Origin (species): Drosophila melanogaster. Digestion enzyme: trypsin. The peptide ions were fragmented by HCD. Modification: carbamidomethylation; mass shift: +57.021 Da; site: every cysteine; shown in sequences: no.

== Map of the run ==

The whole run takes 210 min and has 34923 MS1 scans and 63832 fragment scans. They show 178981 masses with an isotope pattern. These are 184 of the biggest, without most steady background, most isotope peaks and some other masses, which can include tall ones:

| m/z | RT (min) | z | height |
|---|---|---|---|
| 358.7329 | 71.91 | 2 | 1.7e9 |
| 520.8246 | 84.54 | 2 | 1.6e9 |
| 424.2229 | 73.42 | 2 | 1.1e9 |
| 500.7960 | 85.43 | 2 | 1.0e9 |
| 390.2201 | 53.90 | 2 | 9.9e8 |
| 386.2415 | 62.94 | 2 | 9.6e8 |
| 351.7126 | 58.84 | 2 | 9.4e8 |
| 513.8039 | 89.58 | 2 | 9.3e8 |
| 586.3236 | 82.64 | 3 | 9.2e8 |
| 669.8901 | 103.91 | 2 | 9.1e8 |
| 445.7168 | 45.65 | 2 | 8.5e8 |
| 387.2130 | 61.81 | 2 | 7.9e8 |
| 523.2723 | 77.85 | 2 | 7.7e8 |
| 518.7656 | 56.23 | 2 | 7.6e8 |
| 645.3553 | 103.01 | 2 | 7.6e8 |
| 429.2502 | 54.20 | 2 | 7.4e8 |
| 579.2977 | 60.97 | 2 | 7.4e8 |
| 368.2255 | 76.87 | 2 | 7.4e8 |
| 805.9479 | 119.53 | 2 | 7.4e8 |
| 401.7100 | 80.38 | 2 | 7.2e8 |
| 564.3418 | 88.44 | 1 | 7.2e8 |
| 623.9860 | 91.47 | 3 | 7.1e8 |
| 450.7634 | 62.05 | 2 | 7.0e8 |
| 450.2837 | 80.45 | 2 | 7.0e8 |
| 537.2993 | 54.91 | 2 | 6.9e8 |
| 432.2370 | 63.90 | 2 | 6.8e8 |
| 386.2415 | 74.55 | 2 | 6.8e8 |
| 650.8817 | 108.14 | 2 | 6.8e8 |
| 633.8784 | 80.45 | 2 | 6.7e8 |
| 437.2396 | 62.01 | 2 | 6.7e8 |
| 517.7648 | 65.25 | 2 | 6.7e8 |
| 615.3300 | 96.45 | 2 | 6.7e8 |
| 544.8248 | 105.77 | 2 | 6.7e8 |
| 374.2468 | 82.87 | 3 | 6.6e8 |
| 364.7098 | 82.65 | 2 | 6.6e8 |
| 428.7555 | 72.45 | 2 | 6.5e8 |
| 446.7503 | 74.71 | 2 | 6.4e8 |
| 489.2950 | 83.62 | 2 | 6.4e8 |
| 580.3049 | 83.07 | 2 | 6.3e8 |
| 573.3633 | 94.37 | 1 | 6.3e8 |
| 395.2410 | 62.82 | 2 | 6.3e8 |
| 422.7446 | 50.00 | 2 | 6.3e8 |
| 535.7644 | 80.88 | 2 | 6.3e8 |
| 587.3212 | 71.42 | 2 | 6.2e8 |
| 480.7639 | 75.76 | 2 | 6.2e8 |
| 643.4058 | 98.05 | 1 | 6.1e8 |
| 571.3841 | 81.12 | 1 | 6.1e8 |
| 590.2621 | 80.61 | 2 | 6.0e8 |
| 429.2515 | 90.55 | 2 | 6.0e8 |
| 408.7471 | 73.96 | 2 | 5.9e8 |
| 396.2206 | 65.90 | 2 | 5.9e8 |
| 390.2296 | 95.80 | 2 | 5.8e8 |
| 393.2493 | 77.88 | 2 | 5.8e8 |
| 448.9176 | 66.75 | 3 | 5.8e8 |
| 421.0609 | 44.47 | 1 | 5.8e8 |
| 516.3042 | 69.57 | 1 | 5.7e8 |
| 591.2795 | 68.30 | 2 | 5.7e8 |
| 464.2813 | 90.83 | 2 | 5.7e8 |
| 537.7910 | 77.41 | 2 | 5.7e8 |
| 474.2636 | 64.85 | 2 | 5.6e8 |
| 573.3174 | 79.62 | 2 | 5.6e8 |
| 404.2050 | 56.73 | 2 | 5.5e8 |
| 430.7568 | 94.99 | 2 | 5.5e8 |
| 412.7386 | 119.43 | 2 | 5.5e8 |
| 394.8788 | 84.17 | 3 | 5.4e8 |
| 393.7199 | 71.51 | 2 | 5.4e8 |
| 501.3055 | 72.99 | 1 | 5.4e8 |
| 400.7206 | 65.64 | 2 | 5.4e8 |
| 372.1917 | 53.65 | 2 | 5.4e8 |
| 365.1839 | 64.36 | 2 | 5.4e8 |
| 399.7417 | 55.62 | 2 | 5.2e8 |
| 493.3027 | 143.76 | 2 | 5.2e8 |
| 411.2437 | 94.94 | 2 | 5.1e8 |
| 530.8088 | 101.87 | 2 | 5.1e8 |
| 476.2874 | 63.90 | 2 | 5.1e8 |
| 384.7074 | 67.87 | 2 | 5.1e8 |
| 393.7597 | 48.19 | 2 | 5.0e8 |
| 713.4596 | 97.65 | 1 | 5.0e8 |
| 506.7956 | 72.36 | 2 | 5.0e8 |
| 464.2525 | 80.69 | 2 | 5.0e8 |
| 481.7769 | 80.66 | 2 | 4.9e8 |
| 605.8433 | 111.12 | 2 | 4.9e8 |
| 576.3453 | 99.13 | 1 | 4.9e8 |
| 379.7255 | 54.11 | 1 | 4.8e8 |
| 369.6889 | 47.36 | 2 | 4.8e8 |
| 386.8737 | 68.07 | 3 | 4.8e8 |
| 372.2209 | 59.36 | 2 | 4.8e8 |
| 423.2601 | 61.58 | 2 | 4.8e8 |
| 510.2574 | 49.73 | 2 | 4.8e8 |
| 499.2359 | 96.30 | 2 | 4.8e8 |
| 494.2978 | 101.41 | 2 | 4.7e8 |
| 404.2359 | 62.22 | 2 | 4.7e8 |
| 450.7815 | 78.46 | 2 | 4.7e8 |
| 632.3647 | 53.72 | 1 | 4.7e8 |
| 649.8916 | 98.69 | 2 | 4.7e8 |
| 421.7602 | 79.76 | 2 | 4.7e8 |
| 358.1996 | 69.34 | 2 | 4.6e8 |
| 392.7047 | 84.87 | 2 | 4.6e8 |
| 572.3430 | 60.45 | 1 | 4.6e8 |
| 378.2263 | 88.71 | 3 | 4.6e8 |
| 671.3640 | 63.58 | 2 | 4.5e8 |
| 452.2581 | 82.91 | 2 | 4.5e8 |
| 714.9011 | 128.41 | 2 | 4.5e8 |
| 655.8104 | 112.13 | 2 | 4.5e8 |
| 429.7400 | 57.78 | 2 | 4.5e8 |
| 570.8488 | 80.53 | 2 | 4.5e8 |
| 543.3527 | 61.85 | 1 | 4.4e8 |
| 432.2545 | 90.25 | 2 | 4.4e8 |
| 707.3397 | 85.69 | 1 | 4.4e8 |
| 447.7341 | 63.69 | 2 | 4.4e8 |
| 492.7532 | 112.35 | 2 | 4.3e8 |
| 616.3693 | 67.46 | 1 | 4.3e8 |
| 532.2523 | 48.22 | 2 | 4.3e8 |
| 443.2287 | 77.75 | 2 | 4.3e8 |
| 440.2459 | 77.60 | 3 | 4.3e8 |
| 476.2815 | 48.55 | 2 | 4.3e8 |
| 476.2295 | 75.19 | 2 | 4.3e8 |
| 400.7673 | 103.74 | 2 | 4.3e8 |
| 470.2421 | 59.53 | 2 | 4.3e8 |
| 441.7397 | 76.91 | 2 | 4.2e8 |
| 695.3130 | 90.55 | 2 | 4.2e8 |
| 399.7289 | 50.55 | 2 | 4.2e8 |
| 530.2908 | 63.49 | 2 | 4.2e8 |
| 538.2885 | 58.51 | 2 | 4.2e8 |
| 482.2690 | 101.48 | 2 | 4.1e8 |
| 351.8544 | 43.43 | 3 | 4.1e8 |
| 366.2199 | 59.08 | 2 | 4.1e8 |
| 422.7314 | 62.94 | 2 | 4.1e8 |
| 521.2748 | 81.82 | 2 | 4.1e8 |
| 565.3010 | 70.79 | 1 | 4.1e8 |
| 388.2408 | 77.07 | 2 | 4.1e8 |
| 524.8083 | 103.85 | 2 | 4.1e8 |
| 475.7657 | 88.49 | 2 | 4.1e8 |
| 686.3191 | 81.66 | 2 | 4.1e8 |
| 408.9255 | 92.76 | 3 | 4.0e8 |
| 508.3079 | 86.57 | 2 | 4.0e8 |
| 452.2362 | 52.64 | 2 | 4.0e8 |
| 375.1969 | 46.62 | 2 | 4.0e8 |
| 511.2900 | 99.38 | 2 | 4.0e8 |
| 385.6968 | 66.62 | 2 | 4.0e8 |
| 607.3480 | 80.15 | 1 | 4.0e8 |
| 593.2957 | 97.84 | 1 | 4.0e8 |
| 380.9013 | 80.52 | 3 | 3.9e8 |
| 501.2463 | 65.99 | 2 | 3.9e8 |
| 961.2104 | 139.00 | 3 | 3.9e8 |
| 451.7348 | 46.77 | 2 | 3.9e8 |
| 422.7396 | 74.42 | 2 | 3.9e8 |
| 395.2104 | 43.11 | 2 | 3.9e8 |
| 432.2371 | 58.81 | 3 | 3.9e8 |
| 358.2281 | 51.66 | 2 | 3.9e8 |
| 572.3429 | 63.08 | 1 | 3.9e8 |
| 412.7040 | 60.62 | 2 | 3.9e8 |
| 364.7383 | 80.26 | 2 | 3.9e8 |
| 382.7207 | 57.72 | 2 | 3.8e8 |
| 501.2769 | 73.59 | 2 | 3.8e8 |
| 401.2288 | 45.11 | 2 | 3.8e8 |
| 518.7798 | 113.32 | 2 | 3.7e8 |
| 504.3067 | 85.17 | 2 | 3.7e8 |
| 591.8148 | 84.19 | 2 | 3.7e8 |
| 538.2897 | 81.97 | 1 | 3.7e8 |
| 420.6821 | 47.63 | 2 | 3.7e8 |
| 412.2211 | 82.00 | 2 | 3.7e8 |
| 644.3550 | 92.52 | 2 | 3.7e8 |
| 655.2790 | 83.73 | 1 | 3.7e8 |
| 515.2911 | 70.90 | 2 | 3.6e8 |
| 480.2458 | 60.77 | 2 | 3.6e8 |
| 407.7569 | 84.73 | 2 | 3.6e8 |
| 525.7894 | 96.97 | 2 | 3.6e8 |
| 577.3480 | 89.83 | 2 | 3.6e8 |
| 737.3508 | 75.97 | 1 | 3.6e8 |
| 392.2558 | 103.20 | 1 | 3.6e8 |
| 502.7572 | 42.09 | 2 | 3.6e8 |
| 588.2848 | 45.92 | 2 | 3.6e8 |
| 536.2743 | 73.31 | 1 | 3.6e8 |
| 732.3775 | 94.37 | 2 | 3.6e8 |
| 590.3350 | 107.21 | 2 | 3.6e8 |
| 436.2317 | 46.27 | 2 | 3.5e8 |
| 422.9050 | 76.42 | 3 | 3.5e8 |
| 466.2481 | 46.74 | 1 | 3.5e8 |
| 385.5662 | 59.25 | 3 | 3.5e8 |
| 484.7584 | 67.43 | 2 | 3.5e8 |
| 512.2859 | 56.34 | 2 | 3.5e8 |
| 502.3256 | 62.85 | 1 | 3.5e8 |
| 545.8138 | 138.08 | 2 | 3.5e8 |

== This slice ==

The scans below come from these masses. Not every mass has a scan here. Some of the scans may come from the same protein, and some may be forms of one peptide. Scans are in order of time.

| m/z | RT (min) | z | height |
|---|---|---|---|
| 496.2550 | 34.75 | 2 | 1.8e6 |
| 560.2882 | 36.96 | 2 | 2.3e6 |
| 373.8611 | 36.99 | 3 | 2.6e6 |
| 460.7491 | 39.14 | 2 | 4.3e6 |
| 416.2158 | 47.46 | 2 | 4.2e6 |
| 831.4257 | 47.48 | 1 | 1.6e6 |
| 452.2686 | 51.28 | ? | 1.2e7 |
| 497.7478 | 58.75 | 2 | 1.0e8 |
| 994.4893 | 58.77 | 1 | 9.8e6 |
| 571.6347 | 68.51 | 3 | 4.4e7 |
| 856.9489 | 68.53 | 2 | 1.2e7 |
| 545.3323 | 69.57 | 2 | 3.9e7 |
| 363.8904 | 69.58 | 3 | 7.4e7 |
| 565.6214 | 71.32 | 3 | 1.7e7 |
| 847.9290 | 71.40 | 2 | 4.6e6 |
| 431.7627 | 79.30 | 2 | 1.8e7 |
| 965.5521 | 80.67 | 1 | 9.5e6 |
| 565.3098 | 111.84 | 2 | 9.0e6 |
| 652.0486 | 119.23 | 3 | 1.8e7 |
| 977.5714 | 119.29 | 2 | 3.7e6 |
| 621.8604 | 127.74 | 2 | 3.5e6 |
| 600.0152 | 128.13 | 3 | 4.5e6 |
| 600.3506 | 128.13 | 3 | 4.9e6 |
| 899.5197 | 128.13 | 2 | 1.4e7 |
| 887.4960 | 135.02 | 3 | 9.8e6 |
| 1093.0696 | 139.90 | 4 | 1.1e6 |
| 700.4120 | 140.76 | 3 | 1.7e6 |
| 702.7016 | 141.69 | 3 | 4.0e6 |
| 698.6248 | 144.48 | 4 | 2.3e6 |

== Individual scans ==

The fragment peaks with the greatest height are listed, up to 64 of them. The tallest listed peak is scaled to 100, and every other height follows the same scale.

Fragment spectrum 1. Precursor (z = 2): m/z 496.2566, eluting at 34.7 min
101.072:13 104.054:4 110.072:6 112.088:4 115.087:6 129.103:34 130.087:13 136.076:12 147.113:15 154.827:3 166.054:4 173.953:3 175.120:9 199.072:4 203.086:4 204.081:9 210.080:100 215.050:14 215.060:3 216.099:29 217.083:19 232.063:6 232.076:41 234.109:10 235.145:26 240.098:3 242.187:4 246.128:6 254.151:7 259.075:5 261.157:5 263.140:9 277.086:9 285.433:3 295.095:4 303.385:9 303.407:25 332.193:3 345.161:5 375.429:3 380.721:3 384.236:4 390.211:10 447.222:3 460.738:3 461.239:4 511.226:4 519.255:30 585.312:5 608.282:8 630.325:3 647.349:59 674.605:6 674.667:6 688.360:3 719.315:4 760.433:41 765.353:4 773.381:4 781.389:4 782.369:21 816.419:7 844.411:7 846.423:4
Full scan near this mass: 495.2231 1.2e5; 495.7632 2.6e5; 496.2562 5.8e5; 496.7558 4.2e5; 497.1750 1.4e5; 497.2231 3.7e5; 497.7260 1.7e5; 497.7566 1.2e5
Hits:
- ACIKESQR, probability 0.95
Interpreted peaks:
101.072  Imm-Q
112.088  Imm-R-NH3
175.120  y(1)
204.081  a(2)
232.076  b(2)
345.161  b(3)
380.721  y(6)++
390.211  y(3)
460.738  y(7)++
519.255  y(4)
630.325  y(5)-NH3
647.349  y(5)
760.433  y(6)

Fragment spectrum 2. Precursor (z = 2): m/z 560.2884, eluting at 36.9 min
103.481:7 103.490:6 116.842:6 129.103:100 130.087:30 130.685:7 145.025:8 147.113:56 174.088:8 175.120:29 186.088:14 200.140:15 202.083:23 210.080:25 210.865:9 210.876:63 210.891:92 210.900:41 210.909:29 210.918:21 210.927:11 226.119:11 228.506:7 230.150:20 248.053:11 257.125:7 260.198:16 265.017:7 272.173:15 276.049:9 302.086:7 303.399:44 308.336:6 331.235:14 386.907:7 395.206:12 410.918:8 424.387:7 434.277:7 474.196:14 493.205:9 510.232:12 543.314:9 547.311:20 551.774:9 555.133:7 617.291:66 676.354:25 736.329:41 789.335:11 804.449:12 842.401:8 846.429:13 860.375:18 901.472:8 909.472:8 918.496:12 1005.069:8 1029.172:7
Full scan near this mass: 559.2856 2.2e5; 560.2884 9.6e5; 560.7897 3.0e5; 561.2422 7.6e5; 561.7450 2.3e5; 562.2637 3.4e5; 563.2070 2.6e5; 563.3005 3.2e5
Hits:
- NSNKESEALK, probability 0.99
Interpreted peaks:
129.103  y(1)-H2O
130.087  y(1)-NH3
147.113  y(1)
174.088  a(2)
202.083  b(2)
260.198  y(2)
331.235  y(3)
547.311  y(5)
551.774  parent-NH3++
676.354  y(6)
789.335  b(7)
804.449  y(7)
860.375  b(8)
901.472  y(8)-NH3
918.496  y(8)

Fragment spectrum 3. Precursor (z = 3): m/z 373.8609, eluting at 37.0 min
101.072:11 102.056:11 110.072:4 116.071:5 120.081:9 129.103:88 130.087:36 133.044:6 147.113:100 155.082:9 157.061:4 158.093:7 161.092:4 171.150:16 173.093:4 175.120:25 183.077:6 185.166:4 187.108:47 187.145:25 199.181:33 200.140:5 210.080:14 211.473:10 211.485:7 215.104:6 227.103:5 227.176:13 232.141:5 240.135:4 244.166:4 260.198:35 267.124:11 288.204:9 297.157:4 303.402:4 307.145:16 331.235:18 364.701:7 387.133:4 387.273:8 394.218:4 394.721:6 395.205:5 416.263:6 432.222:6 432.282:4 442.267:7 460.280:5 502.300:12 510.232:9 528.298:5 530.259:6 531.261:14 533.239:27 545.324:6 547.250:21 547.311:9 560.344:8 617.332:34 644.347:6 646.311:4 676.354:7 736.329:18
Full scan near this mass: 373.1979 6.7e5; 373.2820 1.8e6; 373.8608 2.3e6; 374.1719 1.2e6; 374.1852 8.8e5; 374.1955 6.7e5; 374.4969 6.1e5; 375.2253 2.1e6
Same neutral mass as scan 2, in a different charge state and at about the same time. The peaks in common include that scan's y(1), y(2), y(3), y(5) and y(6).
Hits:
- NSNKESEALK, probability 0.99
Interpreted peaks:
102.056  Imm-E
129.103  y(1)-H2O
130.087  y(1)-NH3
147.113  y(1)
260.198  y(2)
331.235  y(3)
394.218  y(7)-NH3++
442.267  y(4)-H2O
460.280  y(4)
547.311  y(5)
676.354  y(6)

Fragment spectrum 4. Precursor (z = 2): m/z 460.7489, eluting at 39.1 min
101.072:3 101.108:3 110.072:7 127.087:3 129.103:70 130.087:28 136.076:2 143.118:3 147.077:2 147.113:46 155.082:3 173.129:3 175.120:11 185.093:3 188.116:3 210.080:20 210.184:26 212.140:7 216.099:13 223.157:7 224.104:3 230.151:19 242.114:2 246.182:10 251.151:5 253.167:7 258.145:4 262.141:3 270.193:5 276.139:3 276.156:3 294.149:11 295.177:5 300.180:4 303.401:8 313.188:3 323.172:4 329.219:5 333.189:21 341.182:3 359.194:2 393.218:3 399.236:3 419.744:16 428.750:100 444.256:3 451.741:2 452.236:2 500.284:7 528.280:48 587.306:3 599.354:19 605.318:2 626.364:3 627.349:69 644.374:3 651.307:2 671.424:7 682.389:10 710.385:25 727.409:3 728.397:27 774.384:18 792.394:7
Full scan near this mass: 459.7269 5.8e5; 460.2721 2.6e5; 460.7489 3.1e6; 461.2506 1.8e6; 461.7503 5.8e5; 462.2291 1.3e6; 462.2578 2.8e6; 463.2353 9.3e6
Hits:
- LREEVM(+15.99)K, probability 0.98
Interpreted peaks:
101.108  Imm-K
129.103  y(1)-H2O
130.087  y(1)-NH3
147.113  y(1)
230.151  y(2)-CH4SO
253.167  b(2)-NH3
270.193  b(2)
276.139  y(2)-H2O
294.149  y(2)
329.219  y(3)-CH4SO
393.218  y(3)
399.236  b(3)
428.750  parent-CH4SO++
451.741  parent-H2O++
452.236  parent-NH3++
500.284  a(4)
528.280  b(4)
587.306  y(5)-CH4SO
599.354  a(5)
627.349  b(5)
651.307  y(5)
710.385  b(6)-CH4SO
774.384  b(6)

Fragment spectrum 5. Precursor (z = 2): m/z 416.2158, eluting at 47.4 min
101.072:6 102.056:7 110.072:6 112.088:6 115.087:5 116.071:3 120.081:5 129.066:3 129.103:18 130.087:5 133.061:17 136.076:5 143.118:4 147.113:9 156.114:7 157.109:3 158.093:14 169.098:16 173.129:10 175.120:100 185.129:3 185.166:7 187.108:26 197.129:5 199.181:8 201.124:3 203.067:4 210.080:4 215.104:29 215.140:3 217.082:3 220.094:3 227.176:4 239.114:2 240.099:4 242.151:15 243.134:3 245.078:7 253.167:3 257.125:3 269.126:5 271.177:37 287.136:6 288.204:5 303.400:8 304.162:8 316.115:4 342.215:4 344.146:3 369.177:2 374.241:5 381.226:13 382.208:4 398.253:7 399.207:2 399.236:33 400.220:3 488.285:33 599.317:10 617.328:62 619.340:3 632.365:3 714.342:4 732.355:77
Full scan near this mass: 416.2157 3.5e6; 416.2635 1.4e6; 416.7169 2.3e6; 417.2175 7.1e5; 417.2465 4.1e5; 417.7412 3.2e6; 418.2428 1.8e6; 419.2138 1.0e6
Hits:
- VDEAIER, probability 0.98
Interpreted peaks:
102.056  Imm-E
112.088  Imm-R-NH3
157.109  y(1)-H2O
158.093  y(1)-NH3
175.120  y(1)
185.129  AI internal
187.108  a(2)
215.104  b(2)
215.140  IE-CO internal
217.082  DE-CO internal
243.134  IE internal
245.078  DE internal
287.136  y(2)-NH3
304.162  y(2)
316.115  DEA internal
344.146  b(3)
399.236  y(3)-H2O
400.220  y(3)-NH3
488.285  y(4)
599.317  y(5)-H2O
617.328  y(5)
714.342  y(6)-H2O
732.355  y(6)

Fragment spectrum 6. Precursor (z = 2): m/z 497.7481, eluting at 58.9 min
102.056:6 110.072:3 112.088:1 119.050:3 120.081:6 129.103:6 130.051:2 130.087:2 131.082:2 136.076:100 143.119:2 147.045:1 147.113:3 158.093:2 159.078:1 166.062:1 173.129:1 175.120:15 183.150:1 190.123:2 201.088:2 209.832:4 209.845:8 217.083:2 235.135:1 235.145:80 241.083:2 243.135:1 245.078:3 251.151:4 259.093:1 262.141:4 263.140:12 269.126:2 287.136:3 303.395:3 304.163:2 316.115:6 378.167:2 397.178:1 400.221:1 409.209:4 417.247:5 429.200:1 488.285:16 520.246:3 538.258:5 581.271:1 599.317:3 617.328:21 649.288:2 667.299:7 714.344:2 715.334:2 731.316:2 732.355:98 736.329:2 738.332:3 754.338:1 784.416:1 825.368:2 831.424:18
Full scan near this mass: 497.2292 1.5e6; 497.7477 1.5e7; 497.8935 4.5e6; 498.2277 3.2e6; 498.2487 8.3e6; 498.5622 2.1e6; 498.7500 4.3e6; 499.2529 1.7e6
Relative to scan 5, this peptide measures about 163.06 Da heavier. The peaks in common include scan 5's y(1), y(2), y(4), y(5) and y(6). Moved by the same mass: that scan's b(2) to 378.167 (b(3) here).
Hits:
- YVDEAIER, probability 0.99
Interpreted peaks:
102.056  Imm-E
112.088  Imm-R-NH3
136.076  Imm-Y
158.093  y(1)-NH3
175.120  y(1)
201.088  EA internal
217.083  DE-CO internal
235.145  a(2)
243.135  IE internal
245.078  DE internal
263.140  b(2)
287.136  y(2)-NH3
304.163  y(2)
316.115  DEA internal
378.167  b(3)
400.221  y(3)-NH3
417.247  y(3)
429.200  DEAI internal
488.285  y(4)
599.317  y(5)-H2O
617.328  y(5)
714.344  y(6)-H2O
715.334  y(6)-NH3
732.355  y(6)
831.424  y(7)

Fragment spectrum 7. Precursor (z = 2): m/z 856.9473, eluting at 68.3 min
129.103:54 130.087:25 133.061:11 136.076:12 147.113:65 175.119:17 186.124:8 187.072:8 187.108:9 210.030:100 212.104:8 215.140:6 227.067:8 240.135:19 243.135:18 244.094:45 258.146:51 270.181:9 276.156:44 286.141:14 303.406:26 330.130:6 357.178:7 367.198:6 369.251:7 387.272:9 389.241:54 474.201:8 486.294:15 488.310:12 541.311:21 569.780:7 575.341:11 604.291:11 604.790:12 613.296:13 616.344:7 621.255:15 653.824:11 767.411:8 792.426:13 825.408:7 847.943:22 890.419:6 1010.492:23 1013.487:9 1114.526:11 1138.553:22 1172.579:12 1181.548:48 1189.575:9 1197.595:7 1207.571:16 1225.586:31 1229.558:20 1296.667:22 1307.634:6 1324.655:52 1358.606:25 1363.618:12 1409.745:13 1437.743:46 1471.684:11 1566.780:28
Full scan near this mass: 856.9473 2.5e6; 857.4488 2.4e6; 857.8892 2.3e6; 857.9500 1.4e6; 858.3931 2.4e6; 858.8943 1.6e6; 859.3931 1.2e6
Hits:
- EGVVRPENEQSVLEK, probability 0.99
Interpreted peaks:
129.103  y(1)-H2O
130.087  y(1)-NH3
147.113  y(1)
187.072  b(2)
187.108  SV internal
215.140  LE-CO internal
243.135  LE internal
258.146  a(3)
276.156  y(2)
286.141  b(3)
367.198  b(4)-H2O
389.241  y(3)
488.310  y(4)
541.311  b(5)
569.780  b(10)++
575.341  y(5)
604.291  b(11)-H2O++
604.790  b(11)-H2O++ isotope
613.296  b(11)++
653.824  b(12)-H2O++
767.411  b(7)
792.426  y(14)++
847.943  parent-H2O++
1010.492  b(9)
1138.553  b(10)
1172.579  y(10)
1197.595  a(11)
1207.571  b(11)-H2O
1225.586  b(11)
1296.667  a(12)
1307.634  b(12)-NH3
1324.655  b(12)
1409.745  y(12)-H2O
1437.743  b(13)
1566.780  b(14)
Another precursor seems to contribute: DQIEDTTSEYEKEK, 2+, precursor 857.89. Ions: b(2) 244.094, b(3) 357.178, y(8) 1013.487, y(9) 1114.526, y(10) 1229.558, y(11) 1358.606, y(12) 1471.684

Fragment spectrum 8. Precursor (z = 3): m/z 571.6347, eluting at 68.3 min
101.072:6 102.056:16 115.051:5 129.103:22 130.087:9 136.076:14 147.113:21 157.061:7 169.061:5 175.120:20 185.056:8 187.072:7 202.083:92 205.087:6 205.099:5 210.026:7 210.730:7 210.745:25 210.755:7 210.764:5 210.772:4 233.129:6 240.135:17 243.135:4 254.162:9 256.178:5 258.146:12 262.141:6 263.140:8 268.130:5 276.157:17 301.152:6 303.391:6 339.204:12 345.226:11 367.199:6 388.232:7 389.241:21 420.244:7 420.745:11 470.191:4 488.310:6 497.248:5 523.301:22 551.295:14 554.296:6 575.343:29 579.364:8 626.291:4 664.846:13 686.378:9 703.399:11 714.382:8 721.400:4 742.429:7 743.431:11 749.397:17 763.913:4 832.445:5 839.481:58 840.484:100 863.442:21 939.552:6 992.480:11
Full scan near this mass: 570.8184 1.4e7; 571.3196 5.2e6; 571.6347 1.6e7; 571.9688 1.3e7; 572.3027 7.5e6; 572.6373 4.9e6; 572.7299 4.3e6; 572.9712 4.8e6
Same neutral mass as scan 7, at another charge and at about the same time. The peaks in common include scan 7's b(2), y(1), y(2), y(3), y(4) and y(5).
Hits:
- EGVVRPENEQSVLEK, probability 0.99
Interpreted peaks:
101.072  Imm-Q
102.056  a(1)
129.103  y(1)-H2O
130.087  y(1)-NH3
147.113  y(1)
169.061  b(2)-H2O
187.072  b(2)
258.146  a(3)
268.130  b(3)-H2O
276.157  y(2)
367.199  b(4)-H2O
389.241  y(3)
470.191  PENE internal
488.310  y(4)
497.248  RPEN internal
523.301  b(5)-H2O
575.343  y(5)
664.846  y(11)++
686.378  y(6)-NH3
703.399  y(6)
714.382  y(12)++
749.397  b(7)-H2O
763.913  y(13)++
832.445  y(7)
863.442  b(8)-H2O
992.480  b(9)-H2O

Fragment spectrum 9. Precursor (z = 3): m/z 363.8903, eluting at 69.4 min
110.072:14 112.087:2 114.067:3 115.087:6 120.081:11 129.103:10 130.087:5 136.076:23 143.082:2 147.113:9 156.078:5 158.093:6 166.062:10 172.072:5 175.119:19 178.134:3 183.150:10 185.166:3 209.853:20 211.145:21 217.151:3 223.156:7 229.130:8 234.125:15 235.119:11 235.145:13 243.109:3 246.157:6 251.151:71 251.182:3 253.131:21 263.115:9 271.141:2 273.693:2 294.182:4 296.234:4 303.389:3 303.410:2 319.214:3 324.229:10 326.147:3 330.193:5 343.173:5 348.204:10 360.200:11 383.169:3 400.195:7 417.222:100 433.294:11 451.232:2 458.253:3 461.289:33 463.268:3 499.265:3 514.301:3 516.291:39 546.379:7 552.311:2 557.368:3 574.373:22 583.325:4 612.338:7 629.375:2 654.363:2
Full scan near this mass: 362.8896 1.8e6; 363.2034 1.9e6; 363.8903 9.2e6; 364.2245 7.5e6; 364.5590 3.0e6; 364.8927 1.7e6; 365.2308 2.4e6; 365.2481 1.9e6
Hits:
- LHPLIVGNAR, probability 0.99
Interpreted peaks:
110.072  Imm-H
112.087  Imm-R-NH3
158.093  y(1)-NH3
172.072  GN internal
175.119  y(1)
183.150  PL-CO internal
211.145  PL internal
223.156  a(2)
229.130  y(2)-NH3
235.119  HP internal
243.109  GNA internal
246.157  y(2)
251.151  b(2)
271.141  VGN internal
324.229  PLI internal
330.193  b(3)-H2O
343.173  y(3)-NH3
348.204  b(3)
360.200  y(3)
400.195  y(4)-NH3
417.222  y(4)
433.294  a(4)
461.289  b(4)
499.265  y(5)-NH3
516.291  y(5)
546.379  a(5)
574.373  b(5)
629.375  y(6)

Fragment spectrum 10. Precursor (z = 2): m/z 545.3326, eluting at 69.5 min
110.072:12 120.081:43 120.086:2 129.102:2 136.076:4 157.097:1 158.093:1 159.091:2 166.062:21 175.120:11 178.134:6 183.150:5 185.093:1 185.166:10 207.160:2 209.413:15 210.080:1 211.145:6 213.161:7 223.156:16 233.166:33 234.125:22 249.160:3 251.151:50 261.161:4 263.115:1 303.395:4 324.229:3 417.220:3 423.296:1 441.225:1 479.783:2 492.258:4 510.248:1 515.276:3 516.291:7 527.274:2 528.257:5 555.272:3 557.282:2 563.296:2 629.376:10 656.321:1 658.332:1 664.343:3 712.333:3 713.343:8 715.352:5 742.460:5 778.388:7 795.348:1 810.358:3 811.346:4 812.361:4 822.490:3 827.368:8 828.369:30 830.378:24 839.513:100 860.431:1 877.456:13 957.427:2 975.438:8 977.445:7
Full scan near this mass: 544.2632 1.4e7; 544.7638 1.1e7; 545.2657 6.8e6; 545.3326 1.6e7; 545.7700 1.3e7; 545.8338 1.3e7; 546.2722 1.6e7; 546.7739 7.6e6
Same neutral mass as scan 9, at another charge and at about the same time. Recurring here: scan 9's b(2), y(1), y(4), y(5) and y(6).
Hits:
- LHPLIVGNAR, probability 0.99
Interpreted peaks:
110.072  Imm-H
158.093  y(1)-NH3
175.120  y(1)
223.156  a(2)
251.151  b(2)
324.229  PLI internal
417.220  y(4)
423.296  PLIV internal
516.291  y(5)
629.376  y(6)
742.460  y(7)
822.490  y(8)-NH3
839.513  y(8)

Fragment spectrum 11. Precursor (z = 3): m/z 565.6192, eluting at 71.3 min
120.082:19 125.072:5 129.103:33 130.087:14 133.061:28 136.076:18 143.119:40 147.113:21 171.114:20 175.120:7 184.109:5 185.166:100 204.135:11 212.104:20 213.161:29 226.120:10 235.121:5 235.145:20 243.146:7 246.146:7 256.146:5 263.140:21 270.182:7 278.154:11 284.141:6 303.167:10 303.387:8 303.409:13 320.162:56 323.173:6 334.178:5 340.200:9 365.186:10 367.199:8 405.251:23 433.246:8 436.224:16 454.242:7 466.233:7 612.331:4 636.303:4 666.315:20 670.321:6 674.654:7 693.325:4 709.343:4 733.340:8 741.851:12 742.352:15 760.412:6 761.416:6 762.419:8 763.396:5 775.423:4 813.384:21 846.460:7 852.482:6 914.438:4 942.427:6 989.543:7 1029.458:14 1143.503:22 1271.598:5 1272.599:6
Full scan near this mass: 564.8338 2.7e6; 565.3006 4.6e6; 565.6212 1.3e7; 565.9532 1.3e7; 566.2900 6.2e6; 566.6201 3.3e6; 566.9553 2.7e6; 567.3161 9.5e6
Hits:
- VLPNKNSEFTEASMK, probability 0.99
Interpreted peaks:
120.082  Imm-F
129.103  y(1)-H2O
130.087  y(1)-NH3
147.113  y(1)
185.166  a(2)
213.161  b(2)
278.154  y(2)
340.200  PNK internal
365.186  y(3)
436.224  y(4)
454.242  PNKN internal
636.303  y(11)++
666.315  y(6)
670.321  PNKNSE internal
693.325  y(12)++
733.340  y(13)-NH3++
741.851  y(13)++
742.352  y(13)++ isotope
813.384  y(7)
942.427  y(8)
1029.458  y(9)
1143.503  y(10)
1271.598  y(11)
1272.599  y(11) isotope

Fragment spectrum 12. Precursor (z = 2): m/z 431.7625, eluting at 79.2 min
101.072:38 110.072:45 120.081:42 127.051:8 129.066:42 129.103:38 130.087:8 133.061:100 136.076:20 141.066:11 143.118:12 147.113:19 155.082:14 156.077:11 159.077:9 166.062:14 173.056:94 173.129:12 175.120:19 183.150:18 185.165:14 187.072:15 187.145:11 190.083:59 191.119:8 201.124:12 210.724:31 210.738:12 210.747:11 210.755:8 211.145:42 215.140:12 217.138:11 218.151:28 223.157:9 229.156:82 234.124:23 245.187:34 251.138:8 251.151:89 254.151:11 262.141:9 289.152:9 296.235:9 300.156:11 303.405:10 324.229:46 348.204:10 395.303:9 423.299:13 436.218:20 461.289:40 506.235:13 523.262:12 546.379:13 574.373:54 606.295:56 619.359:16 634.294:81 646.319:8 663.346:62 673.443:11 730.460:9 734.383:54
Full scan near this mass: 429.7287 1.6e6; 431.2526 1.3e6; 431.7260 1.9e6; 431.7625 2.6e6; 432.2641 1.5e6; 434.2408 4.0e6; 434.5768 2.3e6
Against scan 9, this peptide measures about 227.14 Da lighter. Shared peaks include scan 9's b(2), b(3), b(4) and b(5). Shifted by that mass: that scan's y(3) to 133.061 (y(1) here), y(4) to 190.083 (y(2) here), y(5) to 289.152 (y(3) here).
Hits:
- LHPLIVGN, probability 0.99
Interpreted peaks:
110.072  Imm-H
133.061  y(1)
173.056  y(2)-NH3
190.083  y(2)
223.157  a(2)
251.151  b(2)
289.152  y(3)
324.229  PLI internal
348.204  b(3)
423.299  PLIV internal
461.289  b(4)
546.379  a(5)
574.373  b(5)
673.443  b(6)
730.460  b(7)

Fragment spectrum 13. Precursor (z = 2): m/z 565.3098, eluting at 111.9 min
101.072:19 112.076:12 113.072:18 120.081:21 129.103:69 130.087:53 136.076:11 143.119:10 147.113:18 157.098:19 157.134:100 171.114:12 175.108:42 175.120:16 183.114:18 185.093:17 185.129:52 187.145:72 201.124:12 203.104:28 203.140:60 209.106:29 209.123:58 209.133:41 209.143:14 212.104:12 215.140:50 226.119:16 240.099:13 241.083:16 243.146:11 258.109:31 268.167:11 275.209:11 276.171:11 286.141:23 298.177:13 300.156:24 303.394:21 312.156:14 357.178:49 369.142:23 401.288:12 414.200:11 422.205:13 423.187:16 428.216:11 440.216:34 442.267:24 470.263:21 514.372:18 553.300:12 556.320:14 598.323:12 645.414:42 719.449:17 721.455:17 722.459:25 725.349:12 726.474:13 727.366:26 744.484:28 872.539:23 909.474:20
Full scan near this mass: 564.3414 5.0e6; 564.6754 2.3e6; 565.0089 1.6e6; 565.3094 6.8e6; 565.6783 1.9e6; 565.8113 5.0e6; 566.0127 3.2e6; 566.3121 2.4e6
Hits:
- ALDGIQEVTLA, probability 0.99
Interpreted peaks:
101.072  Imm-Q
157.134  a(2)
185.129  b(2)
203.140  y(2)
286.141  LDG internal
300.156  b(3)
357.178  b(4)
414.200  DGIQ internal
428.216  GIQE internal
442.267  a(5)
470.263  b(5)
598.323  b(6)
727.366  b(7)
909.474  b(9)-H2O

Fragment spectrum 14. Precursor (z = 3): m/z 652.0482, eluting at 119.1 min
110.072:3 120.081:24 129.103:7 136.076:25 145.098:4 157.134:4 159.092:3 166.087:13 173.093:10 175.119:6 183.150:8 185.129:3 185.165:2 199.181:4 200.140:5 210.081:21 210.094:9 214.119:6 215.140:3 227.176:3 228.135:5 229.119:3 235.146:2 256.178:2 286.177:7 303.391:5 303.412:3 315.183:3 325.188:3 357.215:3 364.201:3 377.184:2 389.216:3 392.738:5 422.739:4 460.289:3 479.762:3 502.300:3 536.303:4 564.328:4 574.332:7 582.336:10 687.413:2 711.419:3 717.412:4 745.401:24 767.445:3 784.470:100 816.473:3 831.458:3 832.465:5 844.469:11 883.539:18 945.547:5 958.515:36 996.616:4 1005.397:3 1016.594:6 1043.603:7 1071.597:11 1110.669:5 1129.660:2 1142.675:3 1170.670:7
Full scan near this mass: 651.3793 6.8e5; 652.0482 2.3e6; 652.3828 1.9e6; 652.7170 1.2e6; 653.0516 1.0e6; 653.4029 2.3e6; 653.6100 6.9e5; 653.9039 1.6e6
Hits:
- RVPAGTYVNIVPLNALTR, probability 0.99
Interpreted peaks:
136.076  Imm-Y
157.134  AL-CO internal
175.119  y(1)
185.129  AL internal
200.140  NI-CO internal
214.119  VN internal
215.140  LT internal
228.135  NI internal
256.178  b(2)
286.177  ALT internal
325.188  PLN internal
364.201  b(7)-H2O++
377.184  YVN internal
392.738  y(7)++
422.739  b(8)++
460.289  y(4)
479.762  b(9)++
536.303  b(10)++
564.328  b(6)-H2O
574.332  y(5)
582.336  b(6)
687.413  y(6)
745.401  b(7)
767.445  y(7)-NH3
784.470  y(7)
816.473  a(8)
844.469  b(8)
883.539  y(8)
958.515  b(9)
996.616  y(9)
1043.603  a(10)
1071.597  b(10)
1110.669  y(10)
1142.675  a(11)
1170.670  b(11)

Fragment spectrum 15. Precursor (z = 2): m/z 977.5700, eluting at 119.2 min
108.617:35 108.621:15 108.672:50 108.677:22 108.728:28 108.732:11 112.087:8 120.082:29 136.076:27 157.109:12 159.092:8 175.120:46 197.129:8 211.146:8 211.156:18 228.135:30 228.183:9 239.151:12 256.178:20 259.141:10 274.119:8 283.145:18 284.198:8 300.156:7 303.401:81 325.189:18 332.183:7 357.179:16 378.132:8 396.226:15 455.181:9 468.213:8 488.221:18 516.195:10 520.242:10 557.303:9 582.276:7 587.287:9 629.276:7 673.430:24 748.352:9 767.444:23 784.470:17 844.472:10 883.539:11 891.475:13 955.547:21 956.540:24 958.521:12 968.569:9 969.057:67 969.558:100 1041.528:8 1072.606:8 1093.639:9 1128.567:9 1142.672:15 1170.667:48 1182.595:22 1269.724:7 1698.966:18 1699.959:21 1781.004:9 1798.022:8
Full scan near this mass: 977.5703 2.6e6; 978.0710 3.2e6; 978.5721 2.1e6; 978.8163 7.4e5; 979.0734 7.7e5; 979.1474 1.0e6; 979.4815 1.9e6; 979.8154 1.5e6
The same neutral mass as scan 14, at another charge and at about the same time. Shared peaks include scan 14's b(2), b(8), b(9), b(11), y(1), y(7) and y(8).
Hits:
- RVPAGTYVNIVPLNALTR, probability 0.90
Interpreted peaks:
112.087  Imm-R-NH3
136.076  Imm-Y
157.109  y(1)-H2O
175.120  y(1)
228.183  a(2)
239.151  b(2)-NH3
256.178  b(2)
259.141  y(2)-NH3
325.189  PLN internal
396.226  PLNA internal
557.303  y(5)-NH3
767.444  y(7)-NH3
784.470  y(7)
844.472  b(8)
883.539  y(8)
958.521  b(9)
968.569  parent-H2O++
969.057  parent-NH3++
969.558  parent-NH3++ isotope
1093.639  y(10)-NH3
1142.672  a(11)
1170.667  b(11)
1698.966  y(16)
1699.959  y(16) isotope
1781.004  y(17)-NH3
1798.022  y(17)

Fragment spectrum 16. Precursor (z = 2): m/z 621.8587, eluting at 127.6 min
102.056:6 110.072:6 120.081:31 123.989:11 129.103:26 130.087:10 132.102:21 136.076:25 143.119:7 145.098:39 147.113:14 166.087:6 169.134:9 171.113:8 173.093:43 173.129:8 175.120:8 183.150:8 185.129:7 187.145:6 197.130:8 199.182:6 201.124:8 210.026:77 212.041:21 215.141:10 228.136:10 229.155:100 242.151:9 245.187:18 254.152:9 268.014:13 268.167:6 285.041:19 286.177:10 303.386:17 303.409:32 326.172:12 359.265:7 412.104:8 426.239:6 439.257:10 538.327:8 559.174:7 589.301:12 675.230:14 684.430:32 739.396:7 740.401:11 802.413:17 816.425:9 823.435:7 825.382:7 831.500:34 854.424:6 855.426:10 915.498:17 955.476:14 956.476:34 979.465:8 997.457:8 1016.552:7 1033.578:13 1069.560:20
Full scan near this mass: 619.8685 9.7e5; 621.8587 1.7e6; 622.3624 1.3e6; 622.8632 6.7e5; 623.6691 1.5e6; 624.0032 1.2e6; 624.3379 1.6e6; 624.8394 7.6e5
Hits:
- VPAGTYVNIVPL, probability 0.99
Interpreted peaks:
132.102  y(1)
136.076  Imm-Y
169.134  a(2)
197.130  b(2)
229.155  y(2)
268.167  b(3)
426.239  b(5)
538.327  y(5)-NH3
589.301  b(6)
802.413  b(8)
915.498  b(9)

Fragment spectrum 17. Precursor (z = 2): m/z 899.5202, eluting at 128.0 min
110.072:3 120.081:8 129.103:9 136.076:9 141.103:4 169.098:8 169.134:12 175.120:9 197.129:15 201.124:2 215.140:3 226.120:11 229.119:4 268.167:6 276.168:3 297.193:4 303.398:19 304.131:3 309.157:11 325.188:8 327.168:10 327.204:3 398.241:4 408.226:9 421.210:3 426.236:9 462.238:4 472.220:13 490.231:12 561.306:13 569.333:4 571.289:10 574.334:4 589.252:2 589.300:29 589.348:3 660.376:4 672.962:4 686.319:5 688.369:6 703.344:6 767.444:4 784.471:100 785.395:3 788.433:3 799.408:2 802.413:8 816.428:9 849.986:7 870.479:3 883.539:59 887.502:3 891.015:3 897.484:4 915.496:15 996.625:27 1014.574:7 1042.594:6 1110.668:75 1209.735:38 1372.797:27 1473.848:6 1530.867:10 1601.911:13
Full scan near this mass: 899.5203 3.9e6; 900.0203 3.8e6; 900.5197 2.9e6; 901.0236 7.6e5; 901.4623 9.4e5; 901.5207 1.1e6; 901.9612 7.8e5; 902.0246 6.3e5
Compared with scan 14, this peptide measures about 156.10 Da lighter. Shared peaks include that scan's y(1), y(5), y(7), y(8), y(9) and y(10). Shifted by that mass: scan 14's b(6) to 426.236 (b(5) here), b(7) to 589.300 (b(6) here), b(8) to 688.369 (b(7) here), b(9) to 802.413 (b(8) here), b(10) to 915.496 (b(9) here).
Hits:
- VPAGTYVNIVPLNALTR, probability 0.99
Interpreted peaks:
136.076  Imm-Y
141.103  PA-CO internal
169.098  PA internal
169.134  a(2)
175.120  y(1)
197.129  b(2)
215.140  LT internal
226.120  PAG internal
268.167  b(3)
276.168  y(2)
297.193  a(4)
325.188  b(4)
327.168  PAGT internal
327.204  VNI internal
398.241  a(5)
408.226  b(5)-H2O
421.210  GTYV internal
426.236  b(5)
490.231  PAGTY internal
561.306  a(6)
571.289  b(6)-H2O
574.334  y(5)
589.300  b(6)
660.376  a(7)
688.369  b(7)
767.444  y(7)-NH3
784.471  y(7)
802.413  b(8)
849.986  y(16)++
883.539  y(8)
887.502  a(9)
897.484  b(9)-H2O
915.496  b(9)
996.625  y(9)
1014.574  b(10)
1110.668  y(10)
1209.735  y(11)
1372.797  y(12)
1473.848  y(13)
1530.867  y(14)
1601.911  y(15)

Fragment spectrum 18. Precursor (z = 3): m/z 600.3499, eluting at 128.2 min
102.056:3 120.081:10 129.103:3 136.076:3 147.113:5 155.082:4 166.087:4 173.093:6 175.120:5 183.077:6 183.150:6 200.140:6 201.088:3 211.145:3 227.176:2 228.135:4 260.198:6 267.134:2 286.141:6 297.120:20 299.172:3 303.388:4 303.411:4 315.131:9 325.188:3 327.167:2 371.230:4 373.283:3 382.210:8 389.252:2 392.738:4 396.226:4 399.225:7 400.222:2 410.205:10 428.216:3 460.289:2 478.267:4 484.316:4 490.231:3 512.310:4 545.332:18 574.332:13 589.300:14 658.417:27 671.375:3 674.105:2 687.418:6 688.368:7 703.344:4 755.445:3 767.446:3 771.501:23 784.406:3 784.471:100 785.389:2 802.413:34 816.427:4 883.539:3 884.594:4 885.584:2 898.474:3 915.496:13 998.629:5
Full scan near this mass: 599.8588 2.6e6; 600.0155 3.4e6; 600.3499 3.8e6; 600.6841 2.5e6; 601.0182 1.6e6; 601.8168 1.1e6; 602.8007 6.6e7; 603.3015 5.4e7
Hits:
- VPAGTYVNIVPLNALTR at M+1, probability 0.99
Interpreted peaks:
136.076  Imm-Y
175.120  y(1)
183.150  PL-CO internal
200.140  NI-CO internal
211.145  PL internal
228.135  NI internal
299.172  LNA internal
325.188  b(4)
327.167  PAGT internal
389.252  y(3)
392.738  y(7)++
396.226  PLNA internal
400.222  NALT internal
460.289  y(4)
490.231  PAGTY internal
574.332  y(5)
589.300  b(6)
687.418  y(6)
688.368  b(7)
767.446  y(7)-NH3
784.406  b(8)-H2O
784.471  y(7)
785.389  b(8)-NH3
802.413  b(8)
883.539  y(8)
898.474  b(9)-NH3
915.496  b(9)

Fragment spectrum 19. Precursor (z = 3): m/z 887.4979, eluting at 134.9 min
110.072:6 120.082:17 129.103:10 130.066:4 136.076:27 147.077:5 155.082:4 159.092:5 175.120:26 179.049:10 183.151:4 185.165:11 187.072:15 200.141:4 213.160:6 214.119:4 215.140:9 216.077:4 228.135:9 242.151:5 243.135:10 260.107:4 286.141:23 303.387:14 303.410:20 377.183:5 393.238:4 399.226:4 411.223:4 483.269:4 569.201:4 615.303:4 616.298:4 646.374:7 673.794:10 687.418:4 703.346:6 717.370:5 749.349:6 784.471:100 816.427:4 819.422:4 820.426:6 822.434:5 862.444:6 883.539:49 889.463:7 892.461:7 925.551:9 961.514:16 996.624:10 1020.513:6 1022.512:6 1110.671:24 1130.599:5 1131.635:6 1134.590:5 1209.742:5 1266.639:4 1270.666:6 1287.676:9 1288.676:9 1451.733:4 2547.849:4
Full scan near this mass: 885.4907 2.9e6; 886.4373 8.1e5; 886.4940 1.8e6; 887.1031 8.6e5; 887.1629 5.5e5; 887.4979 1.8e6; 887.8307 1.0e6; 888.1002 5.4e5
Hits:
- DAVLSGYRVPAGTYVNIVPLNALTR at M+1, probability 0.99
Interpreted peaks:
136.076  Imm-Y
175.120  y(1)
185.165  VL-CO internal
187.072  b(2)
200.141  NI-CO internal
213.160  VL internal
214.119  VN internal
215.140  LT internal
228.135  NI internal
286.141  b(3)
377.183  YVN internal
399.226  b(4)
687.418  y(6)
784.471  y(7)
862.444  b(8)
883.539  y(8)
961.514  b(9)
996.624  y(9)
1110.671  y(10)
1209.742  y(11)
1287.676  b(13)
1288.676  b(13) isotope

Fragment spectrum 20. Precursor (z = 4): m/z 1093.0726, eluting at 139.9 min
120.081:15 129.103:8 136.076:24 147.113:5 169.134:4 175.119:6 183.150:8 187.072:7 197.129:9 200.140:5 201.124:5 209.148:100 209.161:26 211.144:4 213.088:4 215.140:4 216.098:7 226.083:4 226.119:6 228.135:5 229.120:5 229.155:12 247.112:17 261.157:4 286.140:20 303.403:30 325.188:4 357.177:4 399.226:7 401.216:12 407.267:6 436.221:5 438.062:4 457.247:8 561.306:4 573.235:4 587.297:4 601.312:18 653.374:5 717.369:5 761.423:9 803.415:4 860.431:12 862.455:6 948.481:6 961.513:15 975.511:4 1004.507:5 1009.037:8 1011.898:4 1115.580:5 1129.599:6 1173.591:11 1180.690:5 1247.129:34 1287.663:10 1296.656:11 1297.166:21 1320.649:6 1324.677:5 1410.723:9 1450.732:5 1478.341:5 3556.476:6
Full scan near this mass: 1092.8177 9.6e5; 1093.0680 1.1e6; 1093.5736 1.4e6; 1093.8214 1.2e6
Hits:
- DAVLSGYRVPAGTYVNIVPLNALTRDEYFPQASEFLPER at M+1, probability 0.75
- DAVLSGYRVPAGTYVN(+0.98)IVPLNALTRDEYFPQASEFLPER, probability 0.15
Deamidation and a 13C precursor both add about 1 Da.
Interpreted peaks (best match):
120.081  Imm-F
136.076  Imm-Y
175.119  y(1)
187.072  b(2)
226.119  PAG internal
286.140  b(3)
325.188  PLN internal
399.226  b(4)
401.216  y(3)
587.297  y(10)++
862.455  b(8)
948.481  y(8)
961.513  b(9)
1129.599  b(11)
1173.591  y(10)
1247.129  y(21)++
1287.663  b(13)
1296.656  y(22)++
1297.166  y(22)++ isotope
1320.649  y(11)
1450.732  b(14)

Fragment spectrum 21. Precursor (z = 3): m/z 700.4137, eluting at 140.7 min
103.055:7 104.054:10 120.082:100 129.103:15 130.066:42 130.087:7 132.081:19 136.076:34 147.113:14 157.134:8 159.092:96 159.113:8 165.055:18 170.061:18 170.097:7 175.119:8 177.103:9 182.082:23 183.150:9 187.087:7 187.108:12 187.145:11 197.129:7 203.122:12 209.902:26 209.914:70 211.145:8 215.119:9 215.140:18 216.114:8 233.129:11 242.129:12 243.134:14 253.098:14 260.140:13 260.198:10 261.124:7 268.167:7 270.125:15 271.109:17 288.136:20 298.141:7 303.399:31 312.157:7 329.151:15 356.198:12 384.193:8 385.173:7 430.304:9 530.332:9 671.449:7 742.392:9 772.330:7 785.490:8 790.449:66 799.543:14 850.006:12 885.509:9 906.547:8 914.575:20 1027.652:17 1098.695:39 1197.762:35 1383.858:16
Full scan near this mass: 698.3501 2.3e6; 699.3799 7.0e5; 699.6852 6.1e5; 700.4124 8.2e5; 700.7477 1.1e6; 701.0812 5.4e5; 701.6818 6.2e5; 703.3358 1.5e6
Hits:
- WTLESVSVVALDKQLGLLK, probability 0.99
Interpreted peaks:
129.103  y(1)-H2O
130.087  y(1)-NH3
147.113  y(1)
159.092  Imm-W
187.145  y(3)++
260.140  a(2)
260.198  y(2)
270.125  b(2)-H2O
288.136  b(2)
430.304  y(4)
671.449  y(6)
785.490  y(15)++
799.543  y(7)
850.006  y(16)++
906.547  y(17)++
914.575  y(8)
1027.652  y(9)
1098.695  y(10)
1197.762  y(11)
1383.858  y(13)

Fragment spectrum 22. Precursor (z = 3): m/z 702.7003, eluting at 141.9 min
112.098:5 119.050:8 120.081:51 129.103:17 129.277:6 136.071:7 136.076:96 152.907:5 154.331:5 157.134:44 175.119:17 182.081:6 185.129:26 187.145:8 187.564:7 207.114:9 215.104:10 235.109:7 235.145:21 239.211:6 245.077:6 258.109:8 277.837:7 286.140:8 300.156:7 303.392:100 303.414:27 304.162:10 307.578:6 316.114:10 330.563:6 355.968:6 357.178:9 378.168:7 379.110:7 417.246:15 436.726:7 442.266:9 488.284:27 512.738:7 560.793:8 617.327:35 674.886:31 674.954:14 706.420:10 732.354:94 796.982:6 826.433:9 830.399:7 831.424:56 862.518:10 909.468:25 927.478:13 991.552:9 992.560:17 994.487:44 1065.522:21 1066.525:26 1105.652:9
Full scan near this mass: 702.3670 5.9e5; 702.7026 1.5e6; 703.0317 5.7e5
Hits:
- ALDGIQEVTLAYVDEAIER at M+1, probability 0.99
Interpreted peaks:
136.076  Imm-Y
157.134  a(2)
175.119  y(1)
185.129  b(2)
207.114  AY-CO internal
215.104  VD internal
235.109  AY internal
245.077  DE internal
258.109  QE internal
286.140  LDG internal
300.156  b(3)
304.162  y(2)
316.114  DEA internal
357.178  b(4)
378.168  YVD internal
417.246  y(3)
488.284  y(4)
617.327  y(5)
732.354  y(6)
826.433  b(8)
831.424  y(7)
909.468  b(9)-H2O
927.478  b(9)
994.487  y(8)
1065.522  y(9)
1066.525  y(9) isotope

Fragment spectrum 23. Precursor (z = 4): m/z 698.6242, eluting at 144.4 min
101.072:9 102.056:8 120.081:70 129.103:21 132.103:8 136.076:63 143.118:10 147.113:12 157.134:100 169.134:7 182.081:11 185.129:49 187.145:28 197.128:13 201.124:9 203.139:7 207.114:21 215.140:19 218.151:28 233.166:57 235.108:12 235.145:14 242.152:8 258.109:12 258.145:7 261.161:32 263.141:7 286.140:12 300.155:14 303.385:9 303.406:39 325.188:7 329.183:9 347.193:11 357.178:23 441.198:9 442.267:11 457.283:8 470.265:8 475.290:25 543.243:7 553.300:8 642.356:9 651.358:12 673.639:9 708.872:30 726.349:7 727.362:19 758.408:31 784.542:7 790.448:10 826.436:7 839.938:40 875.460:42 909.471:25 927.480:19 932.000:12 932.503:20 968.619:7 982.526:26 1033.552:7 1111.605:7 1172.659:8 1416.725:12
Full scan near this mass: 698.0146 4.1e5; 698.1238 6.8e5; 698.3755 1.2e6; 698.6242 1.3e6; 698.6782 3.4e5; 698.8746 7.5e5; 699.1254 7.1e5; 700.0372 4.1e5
Hits:
- ALDGIQEVTLAYVDEAIERLDKEAK at M+2, probability 0.99
Interpreted peaks:
101.072  Imm-Q
102.056  Imm-E
129.103  y(1)-H2O
136.076  Imm-Y
147.113  y(1)
157.134  a(2)
185.129  b(2)
187.145  TL-CO internal
197.128  TL-H2O internal
201.124  y(2)-NH3
207.114  AY-CO internal
215.140  TL internal
218.151  y(2)
235.108  AY internal
235.145  YV-CO internal
242.152  IQ internal
258.109  QE internal
258.145  KE internal
263.141  YV internal
286.140  LDG internal
300.155  b(3)
329.183  y(3)-H2O
347.193  y(3)
357.178  b(4)
442.267  a(5)
457.283  y(4)-H2O
470.265  b(5)
475.290  y(4)
642.356  y(11)-H2O++
651.358  y(11)++
708.872  y(12)++
727.362  b(7)
758.408  y(13)++
826.436  b(8)
839.938  y(14)++
875.460  y(15)++
909.471  b(9)-H2O
927.480  b(9)
932.000  y(16)++
932.503  y(16)++ isotope
982.526  y(17)++
1111.605  b(11)
1172.659  y(10)
1416.725  y(12)

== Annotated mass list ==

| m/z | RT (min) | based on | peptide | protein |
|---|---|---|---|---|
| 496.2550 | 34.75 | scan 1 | ACIKESQR | Cyp12a4 (or a close relative) |
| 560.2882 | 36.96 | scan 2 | NSNKESEALK | Cyp12a4 |
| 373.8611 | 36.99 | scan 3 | NSNKESEALK | Cyp12a4 |
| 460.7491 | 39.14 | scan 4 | LREEVM(+15.99)K | Cyp12a4 (or a close relative) |
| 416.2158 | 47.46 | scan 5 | VDEAIER | Cyp12a4 (or a close relative) |
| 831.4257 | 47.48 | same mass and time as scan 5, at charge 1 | VDEAIER | Cyp12a4 (or a close relative) |
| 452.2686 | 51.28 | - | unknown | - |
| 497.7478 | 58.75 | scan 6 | YVDEAIER | Cyp12a4 (or a close relative) |
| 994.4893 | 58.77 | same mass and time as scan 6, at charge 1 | YVDEAIER | Cyp12a4 (or a close relative) |
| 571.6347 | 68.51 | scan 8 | EGVVRPENEQSVLEK | Cyp12a4 |
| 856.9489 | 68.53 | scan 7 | EGVVRPENEQSVLEK | Cyp12a4 |
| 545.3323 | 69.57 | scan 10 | LHPLIVGNAR | Cyp12a4 |
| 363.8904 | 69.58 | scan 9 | LHPLIVGNAR | Cyp12a4 |
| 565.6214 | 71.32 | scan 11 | VLPNKNSEFTEASMK | Cyp12a4 |
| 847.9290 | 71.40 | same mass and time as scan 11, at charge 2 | VLPNKNSEFTEASMK | Cyp12a4 |
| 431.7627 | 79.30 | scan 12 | LHPLIVGN | Cyp12a4 |
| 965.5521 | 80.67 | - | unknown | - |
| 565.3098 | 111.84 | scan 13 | ALDGIQEVTLA | Cyp12a4 |
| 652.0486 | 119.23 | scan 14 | RVPAGTYVNIVPLNALTR | Cyp12a4 |
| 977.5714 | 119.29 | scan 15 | RVPAGTYVNIVPLNALTR | Cyp12a4 |
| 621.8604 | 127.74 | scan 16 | VPAGTYVNIVPL | Cyp12a4 |
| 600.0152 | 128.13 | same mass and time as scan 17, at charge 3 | VPAGTYVNIVPLNALTR | Cyp12a4 |
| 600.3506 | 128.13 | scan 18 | VPAGTYVNIVPLNALTR at M+1 | Cyp12a4 |
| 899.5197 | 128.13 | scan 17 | VPAGTYVNIVPLNALTR | Cyp12a4 |
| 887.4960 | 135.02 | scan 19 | DAVLSGYRVPAGTYVNIVPLNALTR at M+1 | Cyp12a4 |
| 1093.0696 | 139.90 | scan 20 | DAVLSGYRVPAGTYVNIVPLNALTRDEYFPQASEFLPER at M+1 (uncertain) | Cyp12a4 |
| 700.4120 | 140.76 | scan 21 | WTLESVSVVALDKQLGLLK | Cyp12a4 |
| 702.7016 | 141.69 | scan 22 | ALDGIQEVTLAYVDEAIER at M+1 | Cyp12a4 |
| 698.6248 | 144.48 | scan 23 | ALDGIQEVTLAYVDEAIERLDKEAK at M+2 | Cyp12a4 |

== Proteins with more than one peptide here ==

- Scans 1, 2, 3, 4, 5, 6, 7, 8, 9, 10, 11, 12, 13, 14, 15, 16, 17, 18, 19, 20, 21, 22 and 23: 18 peptides of Probable cytochrome P450 12a4, mitochondrial (Cyp12a4, Q9VE00). These scans cover residues 211-239, 275-314, 359-380, 387-404 and 409-447 of its 536 residues. 4 of the peptides could also come from a close relative.